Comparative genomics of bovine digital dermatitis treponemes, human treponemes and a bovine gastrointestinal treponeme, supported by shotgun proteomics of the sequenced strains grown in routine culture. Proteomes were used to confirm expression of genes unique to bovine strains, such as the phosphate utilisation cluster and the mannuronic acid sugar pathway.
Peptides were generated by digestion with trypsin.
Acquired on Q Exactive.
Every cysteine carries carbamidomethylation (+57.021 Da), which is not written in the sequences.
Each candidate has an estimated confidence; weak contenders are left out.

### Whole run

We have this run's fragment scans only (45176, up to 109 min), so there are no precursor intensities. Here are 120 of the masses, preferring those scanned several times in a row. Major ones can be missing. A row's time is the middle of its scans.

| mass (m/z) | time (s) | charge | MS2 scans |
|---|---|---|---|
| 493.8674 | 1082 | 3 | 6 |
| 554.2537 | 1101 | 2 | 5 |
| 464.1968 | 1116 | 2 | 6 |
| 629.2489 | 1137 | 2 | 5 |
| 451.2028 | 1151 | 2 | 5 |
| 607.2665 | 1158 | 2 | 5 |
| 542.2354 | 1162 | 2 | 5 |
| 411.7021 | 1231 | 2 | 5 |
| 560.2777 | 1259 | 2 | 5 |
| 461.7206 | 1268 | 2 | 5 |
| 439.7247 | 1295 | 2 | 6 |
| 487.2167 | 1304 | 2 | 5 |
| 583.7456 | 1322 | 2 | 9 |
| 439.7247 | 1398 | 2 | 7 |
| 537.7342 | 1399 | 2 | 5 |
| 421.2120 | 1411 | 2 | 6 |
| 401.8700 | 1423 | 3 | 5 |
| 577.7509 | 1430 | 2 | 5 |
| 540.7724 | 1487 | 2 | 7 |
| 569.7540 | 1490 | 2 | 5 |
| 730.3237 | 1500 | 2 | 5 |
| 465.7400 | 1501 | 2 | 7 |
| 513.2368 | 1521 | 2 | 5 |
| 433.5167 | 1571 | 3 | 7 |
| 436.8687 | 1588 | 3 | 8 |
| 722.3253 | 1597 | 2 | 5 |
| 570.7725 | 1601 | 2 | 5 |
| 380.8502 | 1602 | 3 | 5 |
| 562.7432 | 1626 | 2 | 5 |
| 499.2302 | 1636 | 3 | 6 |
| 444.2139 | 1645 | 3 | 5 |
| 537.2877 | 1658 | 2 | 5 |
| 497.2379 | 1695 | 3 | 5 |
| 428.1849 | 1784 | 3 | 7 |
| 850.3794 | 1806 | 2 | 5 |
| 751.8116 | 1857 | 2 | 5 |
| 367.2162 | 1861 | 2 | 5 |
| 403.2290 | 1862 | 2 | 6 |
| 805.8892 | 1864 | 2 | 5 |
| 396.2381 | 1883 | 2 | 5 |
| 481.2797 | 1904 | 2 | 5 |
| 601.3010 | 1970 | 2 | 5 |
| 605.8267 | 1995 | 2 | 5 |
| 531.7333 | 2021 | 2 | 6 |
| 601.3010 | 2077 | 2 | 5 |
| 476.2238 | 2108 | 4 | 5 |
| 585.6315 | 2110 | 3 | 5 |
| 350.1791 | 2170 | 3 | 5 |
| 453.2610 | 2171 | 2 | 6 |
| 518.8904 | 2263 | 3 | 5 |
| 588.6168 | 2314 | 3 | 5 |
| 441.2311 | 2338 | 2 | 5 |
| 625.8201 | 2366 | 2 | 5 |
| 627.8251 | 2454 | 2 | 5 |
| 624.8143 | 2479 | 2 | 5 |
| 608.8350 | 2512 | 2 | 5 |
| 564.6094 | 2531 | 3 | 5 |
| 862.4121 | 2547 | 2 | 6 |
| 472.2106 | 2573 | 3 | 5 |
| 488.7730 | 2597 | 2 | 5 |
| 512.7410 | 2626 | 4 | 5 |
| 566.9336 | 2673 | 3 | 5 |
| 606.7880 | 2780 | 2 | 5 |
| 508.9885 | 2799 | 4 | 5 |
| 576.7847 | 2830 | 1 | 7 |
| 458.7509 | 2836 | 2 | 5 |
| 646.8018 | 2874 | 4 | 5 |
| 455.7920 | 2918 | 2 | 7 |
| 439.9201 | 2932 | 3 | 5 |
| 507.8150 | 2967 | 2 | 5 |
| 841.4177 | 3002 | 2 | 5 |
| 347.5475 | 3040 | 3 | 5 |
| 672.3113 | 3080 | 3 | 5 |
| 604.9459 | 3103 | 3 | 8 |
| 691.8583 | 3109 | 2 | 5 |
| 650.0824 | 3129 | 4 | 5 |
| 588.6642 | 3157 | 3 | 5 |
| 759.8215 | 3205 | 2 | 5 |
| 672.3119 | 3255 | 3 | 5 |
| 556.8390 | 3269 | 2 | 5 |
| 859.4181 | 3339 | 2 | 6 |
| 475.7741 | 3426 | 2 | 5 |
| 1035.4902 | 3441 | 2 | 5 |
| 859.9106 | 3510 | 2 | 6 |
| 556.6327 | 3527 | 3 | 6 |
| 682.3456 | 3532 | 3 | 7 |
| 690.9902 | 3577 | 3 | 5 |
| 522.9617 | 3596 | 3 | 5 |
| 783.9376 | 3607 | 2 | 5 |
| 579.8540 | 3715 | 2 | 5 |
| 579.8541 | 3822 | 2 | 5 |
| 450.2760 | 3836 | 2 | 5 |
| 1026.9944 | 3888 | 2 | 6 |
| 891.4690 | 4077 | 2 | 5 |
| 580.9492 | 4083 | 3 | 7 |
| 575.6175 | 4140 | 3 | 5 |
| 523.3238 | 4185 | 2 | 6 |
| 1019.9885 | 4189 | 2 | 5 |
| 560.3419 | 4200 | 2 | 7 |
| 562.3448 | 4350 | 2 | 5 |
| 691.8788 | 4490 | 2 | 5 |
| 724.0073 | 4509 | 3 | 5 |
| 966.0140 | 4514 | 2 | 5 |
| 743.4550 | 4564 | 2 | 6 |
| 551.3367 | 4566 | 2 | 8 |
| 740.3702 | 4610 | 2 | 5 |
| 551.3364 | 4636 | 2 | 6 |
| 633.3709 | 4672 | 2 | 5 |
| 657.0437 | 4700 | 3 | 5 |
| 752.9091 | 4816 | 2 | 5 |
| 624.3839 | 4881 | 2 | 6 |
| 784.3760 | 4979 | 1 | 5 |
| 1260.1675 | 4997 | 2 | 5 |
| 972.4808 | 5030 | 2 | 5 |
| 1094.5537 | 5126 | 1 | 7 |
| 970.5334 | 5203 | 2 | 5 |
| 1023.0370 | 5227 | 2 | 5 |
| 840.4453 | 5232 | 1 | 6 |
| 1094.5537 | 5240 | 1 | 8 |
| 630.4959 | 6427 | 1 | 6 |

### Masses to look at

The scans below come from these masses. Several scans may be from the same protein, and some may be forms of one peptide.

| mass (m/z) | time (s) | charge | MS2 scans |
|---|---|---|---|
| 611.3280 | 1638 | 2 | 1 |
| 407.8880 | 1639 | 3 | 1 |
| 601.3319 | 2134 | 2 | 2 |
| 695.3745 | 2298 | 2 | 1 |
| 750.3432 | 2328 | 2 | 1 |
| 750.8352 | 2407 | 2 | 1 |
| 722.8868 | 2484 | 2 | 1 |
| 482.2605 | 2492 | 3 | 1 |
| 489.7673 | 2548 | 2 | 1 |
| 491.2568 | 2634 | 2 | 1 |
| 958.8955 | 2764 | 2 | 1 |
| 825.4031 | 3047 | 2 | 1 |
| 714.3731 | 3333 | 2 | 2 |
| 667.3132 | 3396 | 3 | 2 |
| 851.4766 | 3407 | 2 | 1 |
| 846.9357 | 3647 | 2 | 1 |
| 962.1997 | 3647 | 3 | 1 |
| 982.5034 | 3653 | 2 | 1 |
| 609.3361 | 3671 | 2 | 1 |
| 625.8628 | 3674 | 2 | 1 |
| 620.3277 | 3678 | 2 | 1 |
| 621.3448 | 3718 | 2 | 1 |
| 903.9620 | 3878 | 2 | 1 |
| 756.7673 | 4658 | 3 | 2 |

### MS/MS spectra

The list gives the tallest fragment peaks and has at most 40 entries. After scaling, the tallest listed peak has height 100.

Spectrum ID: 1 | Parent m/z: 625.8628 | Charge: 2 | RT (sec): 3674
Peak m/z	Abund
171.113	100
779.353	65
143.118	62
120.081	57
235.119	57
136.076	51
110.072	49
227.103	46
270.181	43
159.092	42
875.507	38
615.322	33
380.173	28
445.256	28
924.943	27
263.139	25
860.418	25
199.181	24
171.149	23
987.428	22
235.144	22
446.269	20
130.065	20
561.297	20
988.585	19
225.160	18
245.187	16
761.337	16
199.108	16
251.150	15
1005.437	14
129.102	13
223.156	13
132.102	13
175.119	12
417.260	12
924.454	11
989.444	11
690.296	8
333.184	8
Annotation: 175.119 [y1] | 875.507 [y7] | 988.585 [y8] | 263.139 [b2] | 417.260 [y3-H2O] | 235.144 [a2] | 120.081 [F immonium] | 136.076 [Y immonium]
Peptide call: VYILETPLFR (90%)

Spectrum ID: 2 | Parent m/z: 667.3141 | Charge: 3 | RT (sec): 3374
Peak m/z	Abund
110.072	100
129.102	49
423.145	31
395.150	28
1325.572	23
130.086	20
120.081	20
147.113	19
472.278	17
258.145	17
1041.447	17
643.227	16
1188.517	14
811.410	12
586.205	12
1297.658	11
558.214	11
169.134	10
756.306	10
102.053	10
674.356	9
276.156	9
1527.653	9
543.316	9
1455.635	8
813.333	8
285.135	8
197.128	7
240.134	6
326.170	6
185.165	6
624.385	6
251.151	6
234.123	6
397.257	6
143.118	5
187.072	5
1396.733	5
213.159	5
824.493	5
Annotation: -
Peptide call: unknown

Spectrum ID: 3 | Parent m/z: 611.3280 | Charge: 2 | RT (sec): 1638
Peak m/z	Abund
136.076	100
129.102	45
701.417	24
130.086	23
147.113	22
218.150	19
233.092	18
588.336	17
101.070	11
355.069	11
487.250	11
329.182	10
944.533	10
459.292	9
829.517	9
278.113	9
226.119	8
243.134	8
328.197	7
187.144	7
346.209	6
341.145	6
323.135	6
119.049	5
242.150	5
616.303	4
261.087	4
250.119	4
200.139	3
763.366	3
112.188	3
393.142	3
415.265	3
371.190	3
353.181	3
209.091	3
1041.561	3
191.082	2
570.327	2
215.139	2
Annotation: 147.113 [y1] | 218.150 [y2] | 346.209 [y3] | 459.292 [y4] | 588.336 [y5] | 701.417 [y6] | 829.517 [y7] | 415.265 [y7^2] | 944.533 [y8] | 278.113 [b2] | 393.142 [b3] | 763.366 [b6] | 129.102 [y1-H2O] | 130.086 [y1-NH3] | 200.139 [y2-H2O] | 328.197 [y3-H2O] | 329.182 [y3-NH3] | 570.327 [y5-H2O] | 1041.561 [y9-NH3] | 261.087 [b2-NH3] | 616.303 [b5-H2O] | 250.119 [a2] | 215.139 [int(LE-CO)] | 242.150 [int(LQ)] | 243.134 [int(LE)] | 353.181 [int(ELQ-H2O)] | 371.190 [int(ELQ)] | 101.070 [Q immonium] | 136.076 [Y immonium]
Peptide call: YNDKLELQAK (99%)

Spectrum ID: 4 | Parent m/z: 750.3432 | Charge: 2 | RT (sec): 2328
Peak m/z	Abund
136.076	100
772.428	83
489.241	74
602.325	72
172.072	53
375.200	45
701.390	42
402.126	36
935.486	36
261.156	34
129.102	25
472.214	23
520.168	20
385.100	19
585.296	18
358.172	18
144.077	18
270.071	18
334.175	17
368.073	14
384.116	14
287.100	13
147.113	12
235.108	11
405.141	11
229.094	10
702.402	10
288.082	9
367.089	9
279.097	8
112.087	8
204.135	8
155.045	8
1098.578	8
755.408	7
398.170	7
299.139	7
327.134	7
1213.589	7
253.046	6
Annotation: 147.113 [y1] | 204.135 [y2] | 261.156 [y3] | 375.200 [y4] | 489.241 [y5] | 602.325 [y6] | 701.390 [y7] | 772.428 [y8] | 935.486 [y9] | 1213.589 [y11] | 172.072 [b2] | 287.100 [b3] | 402.126 [b4] | 129.102 [y1-H2O] | 358.172 [y4-NH3] | 472.214 [y5-NH3] | 585.296 [y6-NH3] | 755.408 [y8-NH3] | 155.045 [b2-NH3] | 270.071 [b3-NH3] | 384.116 [b4-H2O] | 385.100 [b4-NH3] | 144.077 [a2] | 229.094 [int(NN)] | 235.108 [int(YA)] | 279.097 [int(DY)] | 288.082 [int(GDD)] | 299.139 [int(YY-CO)] | 327.134 [int(YY)] | 334.175 [int(YAV)] | 398.170 [int(YYA)] | 136.076 [Y immonium]
Peptide call: NGDDYYAVINNGGK (99%)

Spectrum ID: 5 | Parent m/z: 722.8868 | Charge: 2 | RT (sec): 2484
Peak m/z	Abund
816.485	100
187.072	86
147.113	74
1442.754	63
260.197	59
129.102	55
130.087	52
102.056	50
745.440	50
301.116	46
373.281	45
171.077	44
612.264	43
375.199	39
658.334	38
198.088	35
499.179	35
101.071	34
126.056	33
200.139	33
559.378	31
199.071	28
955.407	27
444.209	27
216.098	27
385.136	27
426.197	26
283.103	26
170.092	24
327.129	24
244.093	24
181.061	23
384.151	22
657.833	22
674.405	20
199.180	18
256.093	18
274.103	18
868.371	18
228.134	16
Annotation: 147.113 [y1] | 260.197 [y2] | 373.281 [y3] | 559.378 [y5] | 674.405 [y6] | 745.440 [y7] | 816.485 [y8] | 216.098 [b2] | 129.102 [y1-H2O] | 130.087 [y1-NH3] | 198.088 [b2-H2O] | 199.071 [b2-NH3] | 256.093 [b3-NH3] | 384.151 [b4-H2O] | 385.136 [b4-NH3] | 499.179 [b5-NH3] | 612.264 [b6-NH3] | 868.371 [b9-H2O] | 955.407 [b10-H2O] | 101.071 [a1] | 187.072 [int(GE)] | 200.139 [int(NI-CO)] | 228.134 [int(NI)] | 244.093 [int(EN)] | 274.103 [int(SGE)] | 283.103 [int(GEN-H2O)] | 301.116 [int(GEN)] | 102.056 [E immonium]
Peptide call: QSGENIAADSVLIK (99%)

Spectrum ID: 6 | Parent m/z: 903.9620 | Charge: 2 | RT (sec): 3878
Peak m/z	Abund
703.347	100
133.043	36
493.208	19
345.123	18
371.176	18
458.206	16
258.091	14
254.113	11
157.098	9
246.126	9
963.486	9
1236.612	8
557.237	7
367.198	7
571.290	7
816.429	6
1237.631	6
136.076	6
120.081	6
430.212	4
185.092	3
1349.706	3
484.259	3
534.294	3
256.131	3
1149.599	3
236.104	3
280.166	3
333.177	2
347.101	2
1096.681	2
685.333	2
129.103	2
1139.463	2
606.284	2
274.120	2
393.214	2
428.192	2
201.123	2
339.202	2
Annotation: 333.177 [y3] | 493.208 [y4] | 606.284 [y5] | 703.347 [y6] | 816.429 [y7] | 963.486 [y8] | 1149.599 [y10] | 1349.706 [y12] | 185.092 [b2] | 345.123 [b3] | 458.206 [b4] | 571.290 [b5] | 129.103 [y1-H2O] | 685.333 [y6-H2O] | 157.098 [a2] | 430.212 [a4] | 201.123 [int(IS)] | 246.126 [int(CL-CO)] | 258.091 [int(PC)] | 274.120 [int(CL)] | 347.101 [int(CGE)] | 371.176 [int(PCL)] | 484.259 [int(PCLI)] | 557.237 [int(PLCGE)] | 120.081 [F immonium] | 133.043 [C(cam) immonium]
Peptide call: SPCLISSVFIPLCGEK (99%)

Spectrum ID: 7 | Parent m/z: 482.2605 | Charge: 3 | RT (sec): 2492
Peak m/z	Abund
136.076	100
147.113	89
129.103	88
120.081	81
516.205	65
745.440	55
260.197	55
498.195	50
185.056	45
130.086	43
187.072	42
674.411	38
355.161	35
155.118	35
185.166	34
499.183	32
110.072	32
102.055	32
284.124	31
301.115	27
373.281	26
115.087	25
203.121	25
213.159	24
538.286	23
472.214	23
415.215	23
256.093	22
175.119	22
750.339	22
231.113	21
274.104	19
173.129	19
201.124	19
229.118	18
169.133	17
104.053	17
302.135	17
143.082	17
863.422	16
The same neutral mass as scan 5, in a different charge state and at about the same time. Shared peaks include that scan's y1, y2, y3, y6 and y7.
Annotation: 147.113 [y1] | 260.197 [y2] | 373.281 [y3] | 674.411 [y6] | 745.440 [y7] | 516.205 [b5] | 129.103 [y1-H2O] | 130.086 [y1-NH3] | 256.093 [b3-NH3] | 498.195 [b5-H2O] | 499.183 [b5-NH3] | 274.104 [int(SGE)] | 284.124 [int(DSV-H2O)] | 301.115 [int(GEN)] | 302.135 [int(DSV)] | 102.055 [E immonium]
Peptide call: QSGENIAADSVLIK (90%)

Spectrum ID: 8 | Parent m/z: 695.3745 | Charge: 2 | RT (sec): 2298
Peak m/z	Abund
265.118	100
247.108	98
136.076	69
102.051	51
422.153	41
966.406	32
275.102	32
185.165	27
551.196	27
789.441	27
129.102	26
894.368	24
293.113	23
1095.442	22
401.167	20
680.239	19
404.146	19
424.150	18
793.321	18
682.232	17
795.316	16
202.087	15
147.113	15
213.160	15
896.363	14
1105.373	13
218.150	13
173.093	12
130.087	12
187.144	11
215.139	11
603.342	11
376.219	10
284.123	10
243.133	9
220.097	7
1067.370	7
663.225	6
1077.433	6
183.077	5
Annotation: 147.113 [y1] | 218.150 [y2] | 376.219 [y4] | 603.342 [y6] | 789.441 [y8] | 213.160 [b2] | 129.102 [y1-H2O] | 130.087 [y1-NH3] | 185.165 [a2]
Peptide call: LVECVSVINTGAK (90%)

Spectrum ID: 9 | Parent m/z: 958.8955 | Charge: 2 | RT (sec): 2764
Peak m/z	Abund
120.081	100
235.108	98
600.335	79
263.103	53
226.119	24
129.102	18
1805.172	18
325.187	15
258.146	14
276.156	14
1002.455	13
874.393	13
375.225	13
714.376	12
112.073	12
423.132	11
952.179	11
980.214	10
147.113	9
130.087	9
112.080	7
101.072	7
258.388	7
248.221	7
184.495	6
Annotation: 147.113 [y1] | 276.156 [y2] | 375.225 [y3] | 600.335 [y5] | 714.376 [y6] | 874.393 [y7] | 1002.455 [y8] | 263.103 [b2] | 129.102 [y1-H2O] | 130.087 [y1-NH3] | 258.146 [y2-H2O] | 235.108 [a2] | 226.119 [int(PQ)] | 325.187 [int(PQV)] | 423.132 [int(FDC)] | 101.072 [Q immonium] | 120.081 [F immonium]
Peptide call: DFFDCTEQCNPQVEK (99%)

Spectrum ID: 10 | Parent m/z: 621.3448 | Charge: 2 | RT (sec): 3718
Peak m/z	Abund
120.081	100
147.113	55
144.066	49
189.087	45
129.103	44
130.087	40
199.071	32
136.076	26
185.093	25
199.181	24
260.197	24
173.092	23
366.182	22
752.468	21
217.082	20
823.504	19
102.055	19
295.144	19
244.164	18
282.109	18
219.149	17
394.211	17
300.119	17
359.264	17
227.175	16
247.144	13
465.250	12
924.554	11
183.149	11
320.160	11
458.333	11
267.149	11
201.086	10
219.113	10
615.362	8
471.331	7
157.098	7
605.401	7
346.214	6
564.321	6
Annotation: 147.113 [y1] | 260.197 [y2] | 359.264 [y3] | 458.333 [y4] | 605.401 [y5] | 752.468 [y6] | 823.504 [y7] | 924.554 [y8] | 217.082 [b2] | 129.103 [y1-H2O] | 130.087 [y1-NH3] | 199.071 [b2-H2O] | 300.119 [b3-H2O] | 189.087 [a2] | 173.092 [int(TA)] | 219.113 [int(AF)] | 219.149 [int(FV-CO)] | 247.144 [int(FV)] | 267.149 [int(FF-CO)] | 295.144 [int(FF)] | 320.160 [int(TAF)] | 346.214 [int(FVV)] | 366.182 [int(AFF)] | 394.211 [int(FFV)] | 465.250 [int(AFFV)] | 120.081 [F immonium]
Peptide call: DTTTAFFVVIK (99%)

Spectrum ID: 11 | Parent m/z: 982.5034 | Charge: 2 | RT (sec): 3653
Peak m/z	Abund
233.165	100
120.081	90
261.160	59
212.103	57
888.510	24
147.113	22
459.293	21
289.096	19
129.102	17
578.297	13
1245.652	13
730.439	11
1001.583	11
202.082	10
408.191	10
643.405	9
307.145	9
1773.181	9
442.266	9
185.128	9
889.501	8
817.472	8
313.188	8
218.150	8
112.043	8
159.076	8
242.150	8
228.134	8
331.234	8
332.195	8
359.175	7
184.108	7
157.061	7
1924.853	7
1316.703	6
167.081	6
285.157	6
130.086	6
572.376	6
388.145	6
Annotation: 147.113 [y1] | 218.150 [y2] | 331.234 [y3] | 459.293 [y4] | 572.376 [y5] | 643.405 [y6] | 730.439 [y7] | 817.472 [y8] | 888.510 [y9] | 1001.583 [y10] | 1245.652 [y12] | 1316.703 [y13] | 261.160 [b2] | 332.195 [b3] | 129.102 [y1-H2O] | 130.086 [y1-NH3] | 442.266 [y4-NH3] | 233.165 [a2] | 159.076 [int(AS)] | 185.128 [int(IA)] | 242.150 [int(LQ)] | 313.188 [int(ALQ)] | 388.145 [int(ASDN)] | 120.081 [F immonium]
Peptide call: FIASDNAEDLASSALQIAK (99%)

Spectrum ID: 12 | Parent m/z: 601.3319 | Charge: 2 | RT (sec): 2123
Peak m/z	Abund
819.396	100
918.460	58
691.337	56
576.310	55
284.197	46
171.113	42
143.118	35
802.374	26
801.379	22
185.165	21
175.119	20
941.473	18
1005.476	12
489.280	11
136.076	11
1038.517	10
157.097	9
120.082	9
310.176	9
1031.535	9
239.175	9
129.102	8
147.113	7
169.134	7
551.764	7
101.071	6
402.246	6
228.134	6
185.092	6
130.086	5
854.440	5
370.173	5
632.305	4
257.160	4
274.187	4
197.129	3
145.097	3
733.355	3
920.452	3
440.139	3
Annotation: 175.119 [y1] | 274.187 [y2] | 402.246 [y4] | 489.280 [y5] | 576.310 [y6] | 691.337 [y7] | 819.396 [y8] | 918.460 [y9] | 171.113 [b2] | 284.197 [b3] | 257.160 [y2-NH3] | 801.379 [y8-H2O] | 802.374 [y8-NH3] | 143.118 [a2] | 228.134 [int(VQ)] | 101.071 [Q immonium]
Peptide call: GLLVQDSSGAVR (99%)

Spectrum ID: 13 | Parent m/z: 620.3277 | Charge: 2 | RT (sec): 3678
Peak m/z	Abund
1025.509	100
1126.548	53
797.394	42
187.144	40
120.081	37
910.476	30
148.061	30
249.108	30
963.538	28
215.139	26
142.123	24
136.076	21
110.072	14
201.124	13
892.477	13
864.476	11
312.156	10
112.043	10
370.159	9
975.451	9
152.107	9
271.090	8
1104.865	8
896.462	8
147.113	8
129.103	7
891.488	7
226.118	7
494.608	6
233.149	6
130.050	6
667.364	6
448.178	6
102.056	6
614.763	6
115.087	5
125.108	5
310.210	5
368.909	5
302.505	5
Annotation: 271.090 [y2] | 370.159 [y3] | 797.394 [y7] | 910.476 [y8] | 1025.509 [y9] | 1126.548 [y10] | 215.139 [b2] | 892.477 [y8-H2O] | 312.156 [b3-H2O] | 187.144 [a2] | 201.124 [int(VT)]
Peptide call: LTDLTNIVVTE with a sodium ion in place of a proton (+21.982 Da) (unlocalised) (90%)

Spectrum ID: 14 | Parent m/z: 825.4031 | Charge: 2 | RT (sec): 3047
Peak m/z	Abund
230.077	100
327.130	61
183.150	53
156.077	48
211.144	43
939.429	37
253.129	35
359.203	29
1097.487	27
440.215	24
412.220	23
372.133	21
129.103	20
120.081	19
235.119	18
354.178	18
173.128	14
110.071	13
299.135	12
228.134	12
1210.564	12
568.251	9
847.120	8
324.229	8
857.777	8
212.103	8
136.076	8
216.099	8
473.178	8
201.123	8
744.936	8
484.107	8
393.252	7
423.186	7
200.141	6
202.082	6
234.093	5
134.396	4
Annotation: -
Peptide call: no peptide assigned

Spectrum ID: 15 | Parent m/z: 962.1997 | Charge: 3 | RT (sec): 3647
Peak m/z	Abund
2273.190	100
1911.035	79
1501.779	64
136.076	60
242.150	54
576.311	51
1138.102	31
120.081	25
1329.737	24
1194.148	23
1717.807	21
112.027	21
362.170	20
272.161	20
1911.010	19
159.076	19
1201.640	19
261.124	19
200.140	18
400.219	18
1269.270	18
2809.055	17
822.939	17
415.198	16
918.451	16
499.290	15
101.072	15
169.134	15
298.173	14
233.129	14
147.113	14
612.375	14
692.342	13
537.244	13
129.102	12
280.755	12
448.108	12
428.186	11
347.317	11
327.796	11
Annotation: 576.311 [y6] | 918.451 [y9] | 1201.640 [y12] | 1329.737 [y13] | 1501.779 [y15] | 2273.190 [y22] | 159.076 [b2] | 272.161 [b3] | 400.219 [b4] | 499.290 [b5] | 612.375 [b6] | 233.129 [int(PY-CO)] | 242.150 [int(IQ)] | 261.124 [int(PY)] | 298.173 [int(TPV)] | 362.170 [int(PYT)] | 101.072 [Q immonium] | 136.076 [Y immonium]
Peptide call: SAIQVLPYTPVTIGDKGLLVQDSSGAVR (90%)

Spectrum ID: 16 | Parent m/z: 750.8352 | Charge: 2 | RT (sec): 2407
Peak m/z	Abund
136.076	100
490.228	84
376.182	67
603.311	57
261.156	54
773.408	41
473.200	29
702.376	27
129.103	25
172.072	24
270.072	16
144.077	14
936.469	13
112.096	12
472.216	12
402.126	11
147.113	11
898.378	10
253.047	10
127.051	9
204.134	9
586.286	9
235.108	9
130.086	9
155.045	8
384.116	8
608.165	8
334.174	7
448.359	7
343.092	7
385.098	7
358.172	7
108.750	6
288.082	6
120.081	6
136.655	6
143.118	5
Relative to scan 4, the neutral mass is about 0.98 Da heavier. Shared peaks include scan 4's b2, b4, y1, y2 and y3. Shifted by that mass: that scan's y4 to 376.182, y5 to 490.228, y6 to 603.311, y7 to 702.376.
Annotation: 147.113 [y1] | 204.134 [y2] | 261.156 [y3] | 376.182 [y4] | 490.228 [y5] | 603.311 [y6] | 702.376 [y7] | 172.072 [b2] | 402.126 [b4] | 129.103 [y1-H2O] | 130.086 [y1-NH3] | 358.172 [y4-H2O] | 473.200 [y5-NH3] | 586.286 [y6-NH3] | 155.045 [b2-NH3] | 270.072 [b3-NH3] | 384.116 [b4-H2O] | 385.098 [b4-NH3] | 144.077 [a2] | 235.108 [int(YA)] | 288.082 [int(GDD)] | 334.174 [int(YAV)] | 136.076 [Y immonium]
Peptide call: NGDDYYAVINN(+0.98)GGK (98%)

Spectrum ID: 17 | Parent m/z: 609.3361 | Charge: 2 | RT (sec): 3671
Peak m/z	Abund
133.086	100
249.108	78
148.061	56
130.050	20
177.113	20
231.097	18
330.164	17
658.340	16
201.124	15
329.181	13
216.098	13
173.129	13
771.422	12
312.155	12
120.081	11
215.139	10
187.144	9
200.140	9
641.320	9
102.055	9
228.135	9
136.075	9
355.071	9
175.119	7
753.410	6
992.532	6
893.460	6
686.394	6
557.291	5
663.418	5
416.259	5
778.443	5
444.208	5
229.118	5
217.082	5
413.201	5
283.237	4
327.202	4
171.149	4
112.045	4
Annotation: 148.061 [y1] | 249.108 [y2] | 215.139 [b2] | 330.164 [b3] | 658.340 [b6] | 771.422 [b7] | 130.050 [y1-H2O] | 231.097 [y2-H2O] | 312.155 [b3-H2O] | 641.320 [b6-NH3] | 753.410 [b7-H2O] | 187.144 [a2] | 173.129 [int(VT-CO)] | 200.140 [int(NI-CO)] | 201.124 [int(VT)] | 216.098 [int(TN)] | 217.082 [int(TD)] | 228.135 [int(NI)] | 229.118 [int(DL)] | 327.202 [int(NIV)] | 329.181 [int(LTN)] | 444.208 [int(DLTN)] | 102.055 [E immonium]
Peptide call: LTDLTNIVVTE (99%)

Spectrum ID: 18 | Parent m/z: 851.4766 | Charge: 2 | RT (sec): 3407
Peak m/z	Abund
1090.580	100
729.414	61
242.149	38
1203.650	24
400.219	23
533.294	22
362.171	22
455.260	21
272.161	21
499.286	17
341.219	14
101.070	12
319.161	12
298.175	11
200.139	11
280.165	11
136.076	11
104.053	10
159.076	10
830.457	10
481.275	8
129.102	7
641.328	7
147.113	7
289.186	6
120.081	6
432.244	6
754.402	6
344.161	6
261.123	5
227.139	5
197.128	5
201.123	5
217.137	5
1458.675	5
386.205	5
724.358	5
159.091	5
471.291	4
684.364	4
Against scan 15, this peptide measures about 1182.64 Da lighter. The peaks in common include that scan's b2, b3, b4 and b5.
Annotation: 147.113 [y1] | 319.161 [y3] | 432.244 [y4] | 533.294 [y5] | 729.414 [y7] | 830.457 [y8] | 1090.580 [y10] | 1203.650 [y11] | 159.076 [b2] | 272.161 [b3] | 400.219 [b4] | 499.286 [b5] | 129.102 [y1-H2O] | 481.275 [b5-H2O] | 471.291 [a5] | 197.128 [int(PV)] | 201.123 [int(VT)] | 242.149 [int(IQ)] | 261.123 [int(PY)] | 280.165 [int(TPV-H2O)] | 298.175 [int(TPV)] | 341.219 [int(IQV)] | 344.161 [int(PYT-H2O)] | 362.171 [int(PYT)] | 101.070 [Q immonium] | 136.076 [Y immonium]
Peptide call: SAIQVLPYTPVTIGDK (99%)

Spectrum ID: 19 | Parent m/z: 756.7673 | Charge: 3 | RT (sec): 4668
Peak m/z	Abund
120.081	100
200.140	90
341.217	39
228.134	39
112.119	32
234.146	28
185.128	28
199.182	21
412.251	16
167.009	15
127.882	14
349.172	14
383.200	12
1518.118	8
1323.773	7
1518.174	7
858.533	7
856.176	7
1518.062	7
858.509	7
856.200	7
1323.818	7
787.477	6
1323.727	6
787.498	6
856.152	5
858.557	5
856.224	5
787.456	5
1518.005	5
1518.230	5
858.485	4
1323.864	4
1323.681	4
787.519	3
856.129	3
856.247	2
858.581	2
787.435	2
Annotation: 234.146 [y2] | 349.172 [y3] | 787.498 [y7] | 858.533 [y8] | 228.134 [b2] | 341.217 [b3] | 412.251 [b4] | 200.140 [a2] | 185.128 [int(LA)]
Peptide call: NLLAIAGTESGNGVIALVLIDSK (90%)

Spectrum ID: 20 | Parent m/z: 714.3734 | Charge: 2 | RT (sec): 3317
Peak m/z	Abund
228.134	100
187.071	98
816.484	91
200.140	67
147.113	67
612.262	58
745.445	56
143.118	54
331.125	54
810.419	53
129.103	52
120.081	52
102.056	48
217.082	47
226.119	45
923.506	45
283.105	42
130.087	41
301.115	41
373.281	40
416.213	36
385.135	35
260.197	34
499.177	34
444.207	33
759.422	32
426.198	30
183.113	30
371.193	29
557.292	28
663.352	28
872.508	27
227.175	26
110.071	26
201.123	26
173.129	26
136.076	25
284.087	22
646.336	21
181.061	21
Against scan 5, the neutral mass is about 17.03 Da lighter. The peaks in common include that scan's y1, y2, y3, y7 and y8.
Annotation: 147.113 [y1] | 260.197 [y2] | 373.281 [y3] | 745.445 [y7] | 816.484 [y8] | 385.135 [b4] | 499.177 [b5] | 612.262 [b6] | 129.103 [y1-H2O] | 130.087 [y1-NH3] | 181.061 [b2-H2O] | 283.105 [int(GEN-H2O)] | 301.115 [int(GEN)] | 371.193 [int(IAAD)] | 102.056 [E immonium]
Peptide call: (-17.03)-QSGENIAADSVLIK (99%)
Probably co-isolated: TDNILIIEQIEK, charge 2, m/z 714.90; its peaks: 217.082 [b2] | 331.125 [b3] | 444.207 [b4] | 557.292 [b5] | 646.336 [y5] | 759.422 [y6] | 872.508 [y7]

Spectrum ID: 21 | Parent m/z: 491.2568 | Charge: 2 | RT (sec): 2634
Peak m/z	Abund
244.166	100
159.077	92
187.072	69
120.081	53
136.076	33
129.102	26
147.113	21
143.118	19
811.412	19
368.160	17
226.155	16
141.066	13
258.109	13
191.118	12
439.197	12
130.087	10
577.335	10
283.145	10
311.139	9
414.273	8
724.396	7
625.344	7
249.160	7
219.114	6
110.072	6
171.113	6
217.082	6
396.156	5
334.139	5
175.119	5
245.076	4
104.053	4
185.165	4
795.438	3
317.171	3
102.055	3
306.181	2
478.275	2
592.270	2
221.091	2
Annotation: 147.113 [y1] | 244.166 [y2] | 414.273 [y4] | 577.335 [y5] | 795.438 [y7] | 187.072 [b2] | 258.109 [b3] | 129.102 [y1-H2O] | 130.087 [y1-NH3] | 226.155 [y2-H2O] | 159.077 [a2] | 143.118 [int(GI-CO)] | 171.113 [int(GI)] | 191.118 [int(AF-CO)] | 219.114 [int(AF)] | 221.091 [int(YG)] | 283.145 [int(FY-CO)] | 311.139 [int(FY)] | 368.160 [int(FYG)] | 439.197 [int(AFYG)] | 120.081 [F immonium] | 136.076 [Y immonium]
Peptide call: DAAFYGIPK (99%)

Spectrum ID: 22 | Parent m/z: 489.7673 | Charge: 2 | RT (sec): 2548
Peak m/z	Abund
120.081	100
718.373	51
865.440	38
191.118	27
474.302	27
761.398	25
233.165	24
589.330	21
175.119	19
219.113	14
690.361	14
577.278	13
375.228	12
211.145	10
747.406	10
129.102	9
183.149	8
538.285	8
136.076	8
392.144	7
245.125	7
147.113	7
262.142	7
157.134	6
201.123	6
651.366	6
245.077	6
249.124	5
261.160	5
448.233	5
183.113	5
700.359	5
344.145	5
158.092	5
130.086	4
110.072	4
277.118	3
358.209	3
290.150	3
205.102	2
Annotation: 147.113 [y1] | 865.440 [y7] | 261.160 [b2] | 589.330 [b5] | 718.373 [b6] | 129.102 [y1-H2O] | 130.086 [y1-NH3] | 700.359 [b6-H2O] | 233.165 [a2] | 120.081 [F immonium]
Peptide call: IFKEAENK (95%)

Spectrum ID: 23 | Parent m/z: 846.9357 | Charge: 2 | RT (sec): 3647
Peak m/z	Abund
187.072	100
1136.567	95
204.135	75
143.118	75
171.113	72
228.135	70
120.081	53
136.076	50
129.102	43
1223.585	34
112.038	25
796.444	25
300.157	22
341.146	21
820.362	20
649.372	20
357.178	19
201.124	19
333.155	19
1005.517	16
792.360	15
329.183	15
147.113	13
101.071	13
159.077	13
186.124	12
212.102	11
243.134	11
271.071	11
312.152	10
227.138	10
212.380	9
Annotation: 147.113 [y1] | 204.135 [y2] | 649.372 [y6] | 796.444 [y7] | 1136.567 [y10] | 1223.585 [y11] | 171.113 [b2] | 228.135 [b3] | 357.178 [b4] | 129.102 [y1-H2O] | 186.124 [y2-H2O] | 143.118 [a2] | 329.183 [a4] | 159.077 [int(GE-CO)] | 187.072 [int(GE)] | 201.124 [int(IS)] | 212.102 [int(PN)] | 243.134 [int(EI)] | 300.157 [int(LGE)] | 333.155 [int(FGQ)] | 341.146 [int(PNE)] | 101.071 [Q immonium] | 120.081 [F immonium]
Peptide call: GLGEISPNEFGQFIGK (99%)

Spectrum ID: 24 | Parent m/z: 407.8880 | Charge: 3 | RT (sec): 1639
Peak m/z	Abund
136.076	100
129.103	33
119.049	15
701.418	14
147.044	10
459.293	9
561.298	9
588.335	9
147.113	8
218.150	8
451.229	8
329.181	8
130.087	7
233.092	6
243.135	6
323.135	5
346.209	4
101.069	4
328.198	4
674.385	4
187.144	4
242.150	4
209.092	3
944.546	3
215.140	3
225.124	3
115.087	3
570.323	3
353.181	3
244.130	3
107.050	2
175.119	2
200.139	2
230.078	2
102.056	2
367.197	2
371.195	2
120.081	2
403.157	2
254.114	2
Same neutral mass as scan 3, at another charge and at about the same time. Recurring here: that scan's y1, y2, y3, y4, y5, y6 and y8.
Annotation: 147.113 [y1] | 218.150 [y2] | 346.209 [y3] | 459.293 [y4] | 588.335 [y5] | 701.418 [y6] | 944.546 [y8] | 129.103 [y1-H2O] | 130.087 [y1-NH3] | 200.139 [y2-H2O] | 328.198 [y3-H2O] | 329.181 [y3-NH3] | 570.323 [y5-H2O] | 215.140 [int(LE-CO)] | 225.124 [int(LE-H2O)] | 230.078 [int(ND)] | 242.150 [int(LQ)] | 243.135 [int(LE)] | 244.130 [int(DK)] | 353.181 [int(ELQ-H2O)] | 371.195 [int(ELQ)] | 102.056 [E immonium] | 136.076 [Y immonium]
Peptide call: YNDKLELQAK (99%)

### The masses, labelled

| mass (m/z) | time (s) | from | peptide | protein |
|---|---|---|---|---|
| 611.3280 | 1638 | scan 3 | YNDKLELQAK | Antigen p83/100 (S5ZR96) |
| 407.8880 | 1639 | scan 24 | YNDKLELQAK | Antigen p83/100 (S5ZR96) |
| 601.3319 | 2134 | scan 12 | GLLVQDSSGAVR | Antigen p83/100 (S5ZR96) |
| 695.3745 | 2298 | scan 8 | LVECVSVINTGAK | DNA topoisomerase (ATP-hydrolyzing) (S6A2B9) |
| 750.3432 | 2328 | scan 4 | NGDDYYAVINNGGK | Antigen p83/100 (S5ZR96) |
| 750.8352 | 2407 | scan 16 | NGDDYYAVINN(+0.98)GGK | Antigen p83/100 (S5ZR96) |
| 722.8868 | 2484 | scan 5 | QSGENIAADSVLIK | Antigen p83/100 (S5ZR96) |
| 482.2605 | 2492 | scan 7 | QSGENIAADSVLIK | Antigen p83/100 (S5ZR96) |
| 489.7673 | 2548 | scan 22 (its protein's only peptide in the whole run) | IFKEAENK | rRNA (Guanine-N(2)-)-methyltransferase (S5ZVN5) (rests on one peptide) |
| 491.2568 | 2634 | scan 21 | DAAFYGIPK | Uncharacterized protein (S5ZSY7) |
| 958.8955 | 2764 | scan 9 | DFFDCTEQCNPQVEK | Uncharacterized protein (S5ZSY7) |
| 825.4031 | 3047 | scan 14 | unassigned | - |
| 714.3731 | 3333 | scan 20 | (-17.03)-QSGENIAADSVLIK | Antigen p83/100 (S5ZR96) |
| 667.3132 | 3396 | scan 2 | unassigned | - |
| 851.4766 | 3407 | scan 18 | SAIQVLPYTPVTIGDK | Antigen p83/100 (S5ZR96) |
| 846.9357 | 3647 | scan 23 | GLGEISPNEFGQFIGK | DNA topoisomerase (ATP-hydrolyzing) (S6A2B9) |
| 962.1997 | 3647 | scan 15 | SAIQVLPYTPVTIGDKGLLVQDSSGAVR | Antigen p83/100 (S5ZR96) |
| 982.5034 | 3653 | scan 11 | FIASDNAEDLASSALQIAK | Uncharacterized protein (S5ZSY7) |
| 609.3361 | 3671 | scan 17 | LTDLTNIVVTE | Antigen p83/100 (S5ZR96) |
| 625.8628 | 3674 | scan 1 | VYILETPLFR | DNA topoisomerase (ATP-hydrolyzing) (S6A2B9) |
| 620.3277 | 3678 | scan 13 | LTDLTNIVVTE with a sodium ion in place of a proton (+21.982 Da); the site is not settled | Antigen p83/100 (S5ZR96) |
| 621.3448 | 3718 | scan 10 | DTTTAFFVVIK | opuD1 |
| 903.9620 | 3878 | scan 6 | SPCLISSVFIPLCGEK | opuD1 |
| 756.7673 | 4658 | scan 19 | NLLAIAGTESGNGVIALVLIDSK | Antigen p83/100 (S5ZR96) |

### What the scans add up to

- Scans 1, 8 and 23: 3 peptides of DNA topoisomerase (ATP-hydrolyzing) (TPE_2771, S6A2B9, Treponema pedis). These scans cover residues 93-105, 507-516 and 550-565 of its 609 residues.
- Scans 3, 4, 5, 7, 12, 13, 15, 16, 17, 18, 19, 20 and 24: 8 peptides of Antigen p83/100 (TPE_2735, S5ZR96, Treponema pedis). These scans cover residues 453-475, 482-509, 515-552 and 556-566 of its 566 residues.
- Scans 6 and 10: 2 peptides of Choline/carnitine/betaine transporter OpuD1 (opuD1, S5ZJ74, Treponema pedis). These scans cover residues 161-176 and 378-388 of its 495 residues.
- Scans 9, 11 and 21: 3 peptides of Uncharacterized protein (TPE_0734, S5ZSY7, Treponema pedis). These scans cover residues 17-44 and 50-64 of its 188 residues.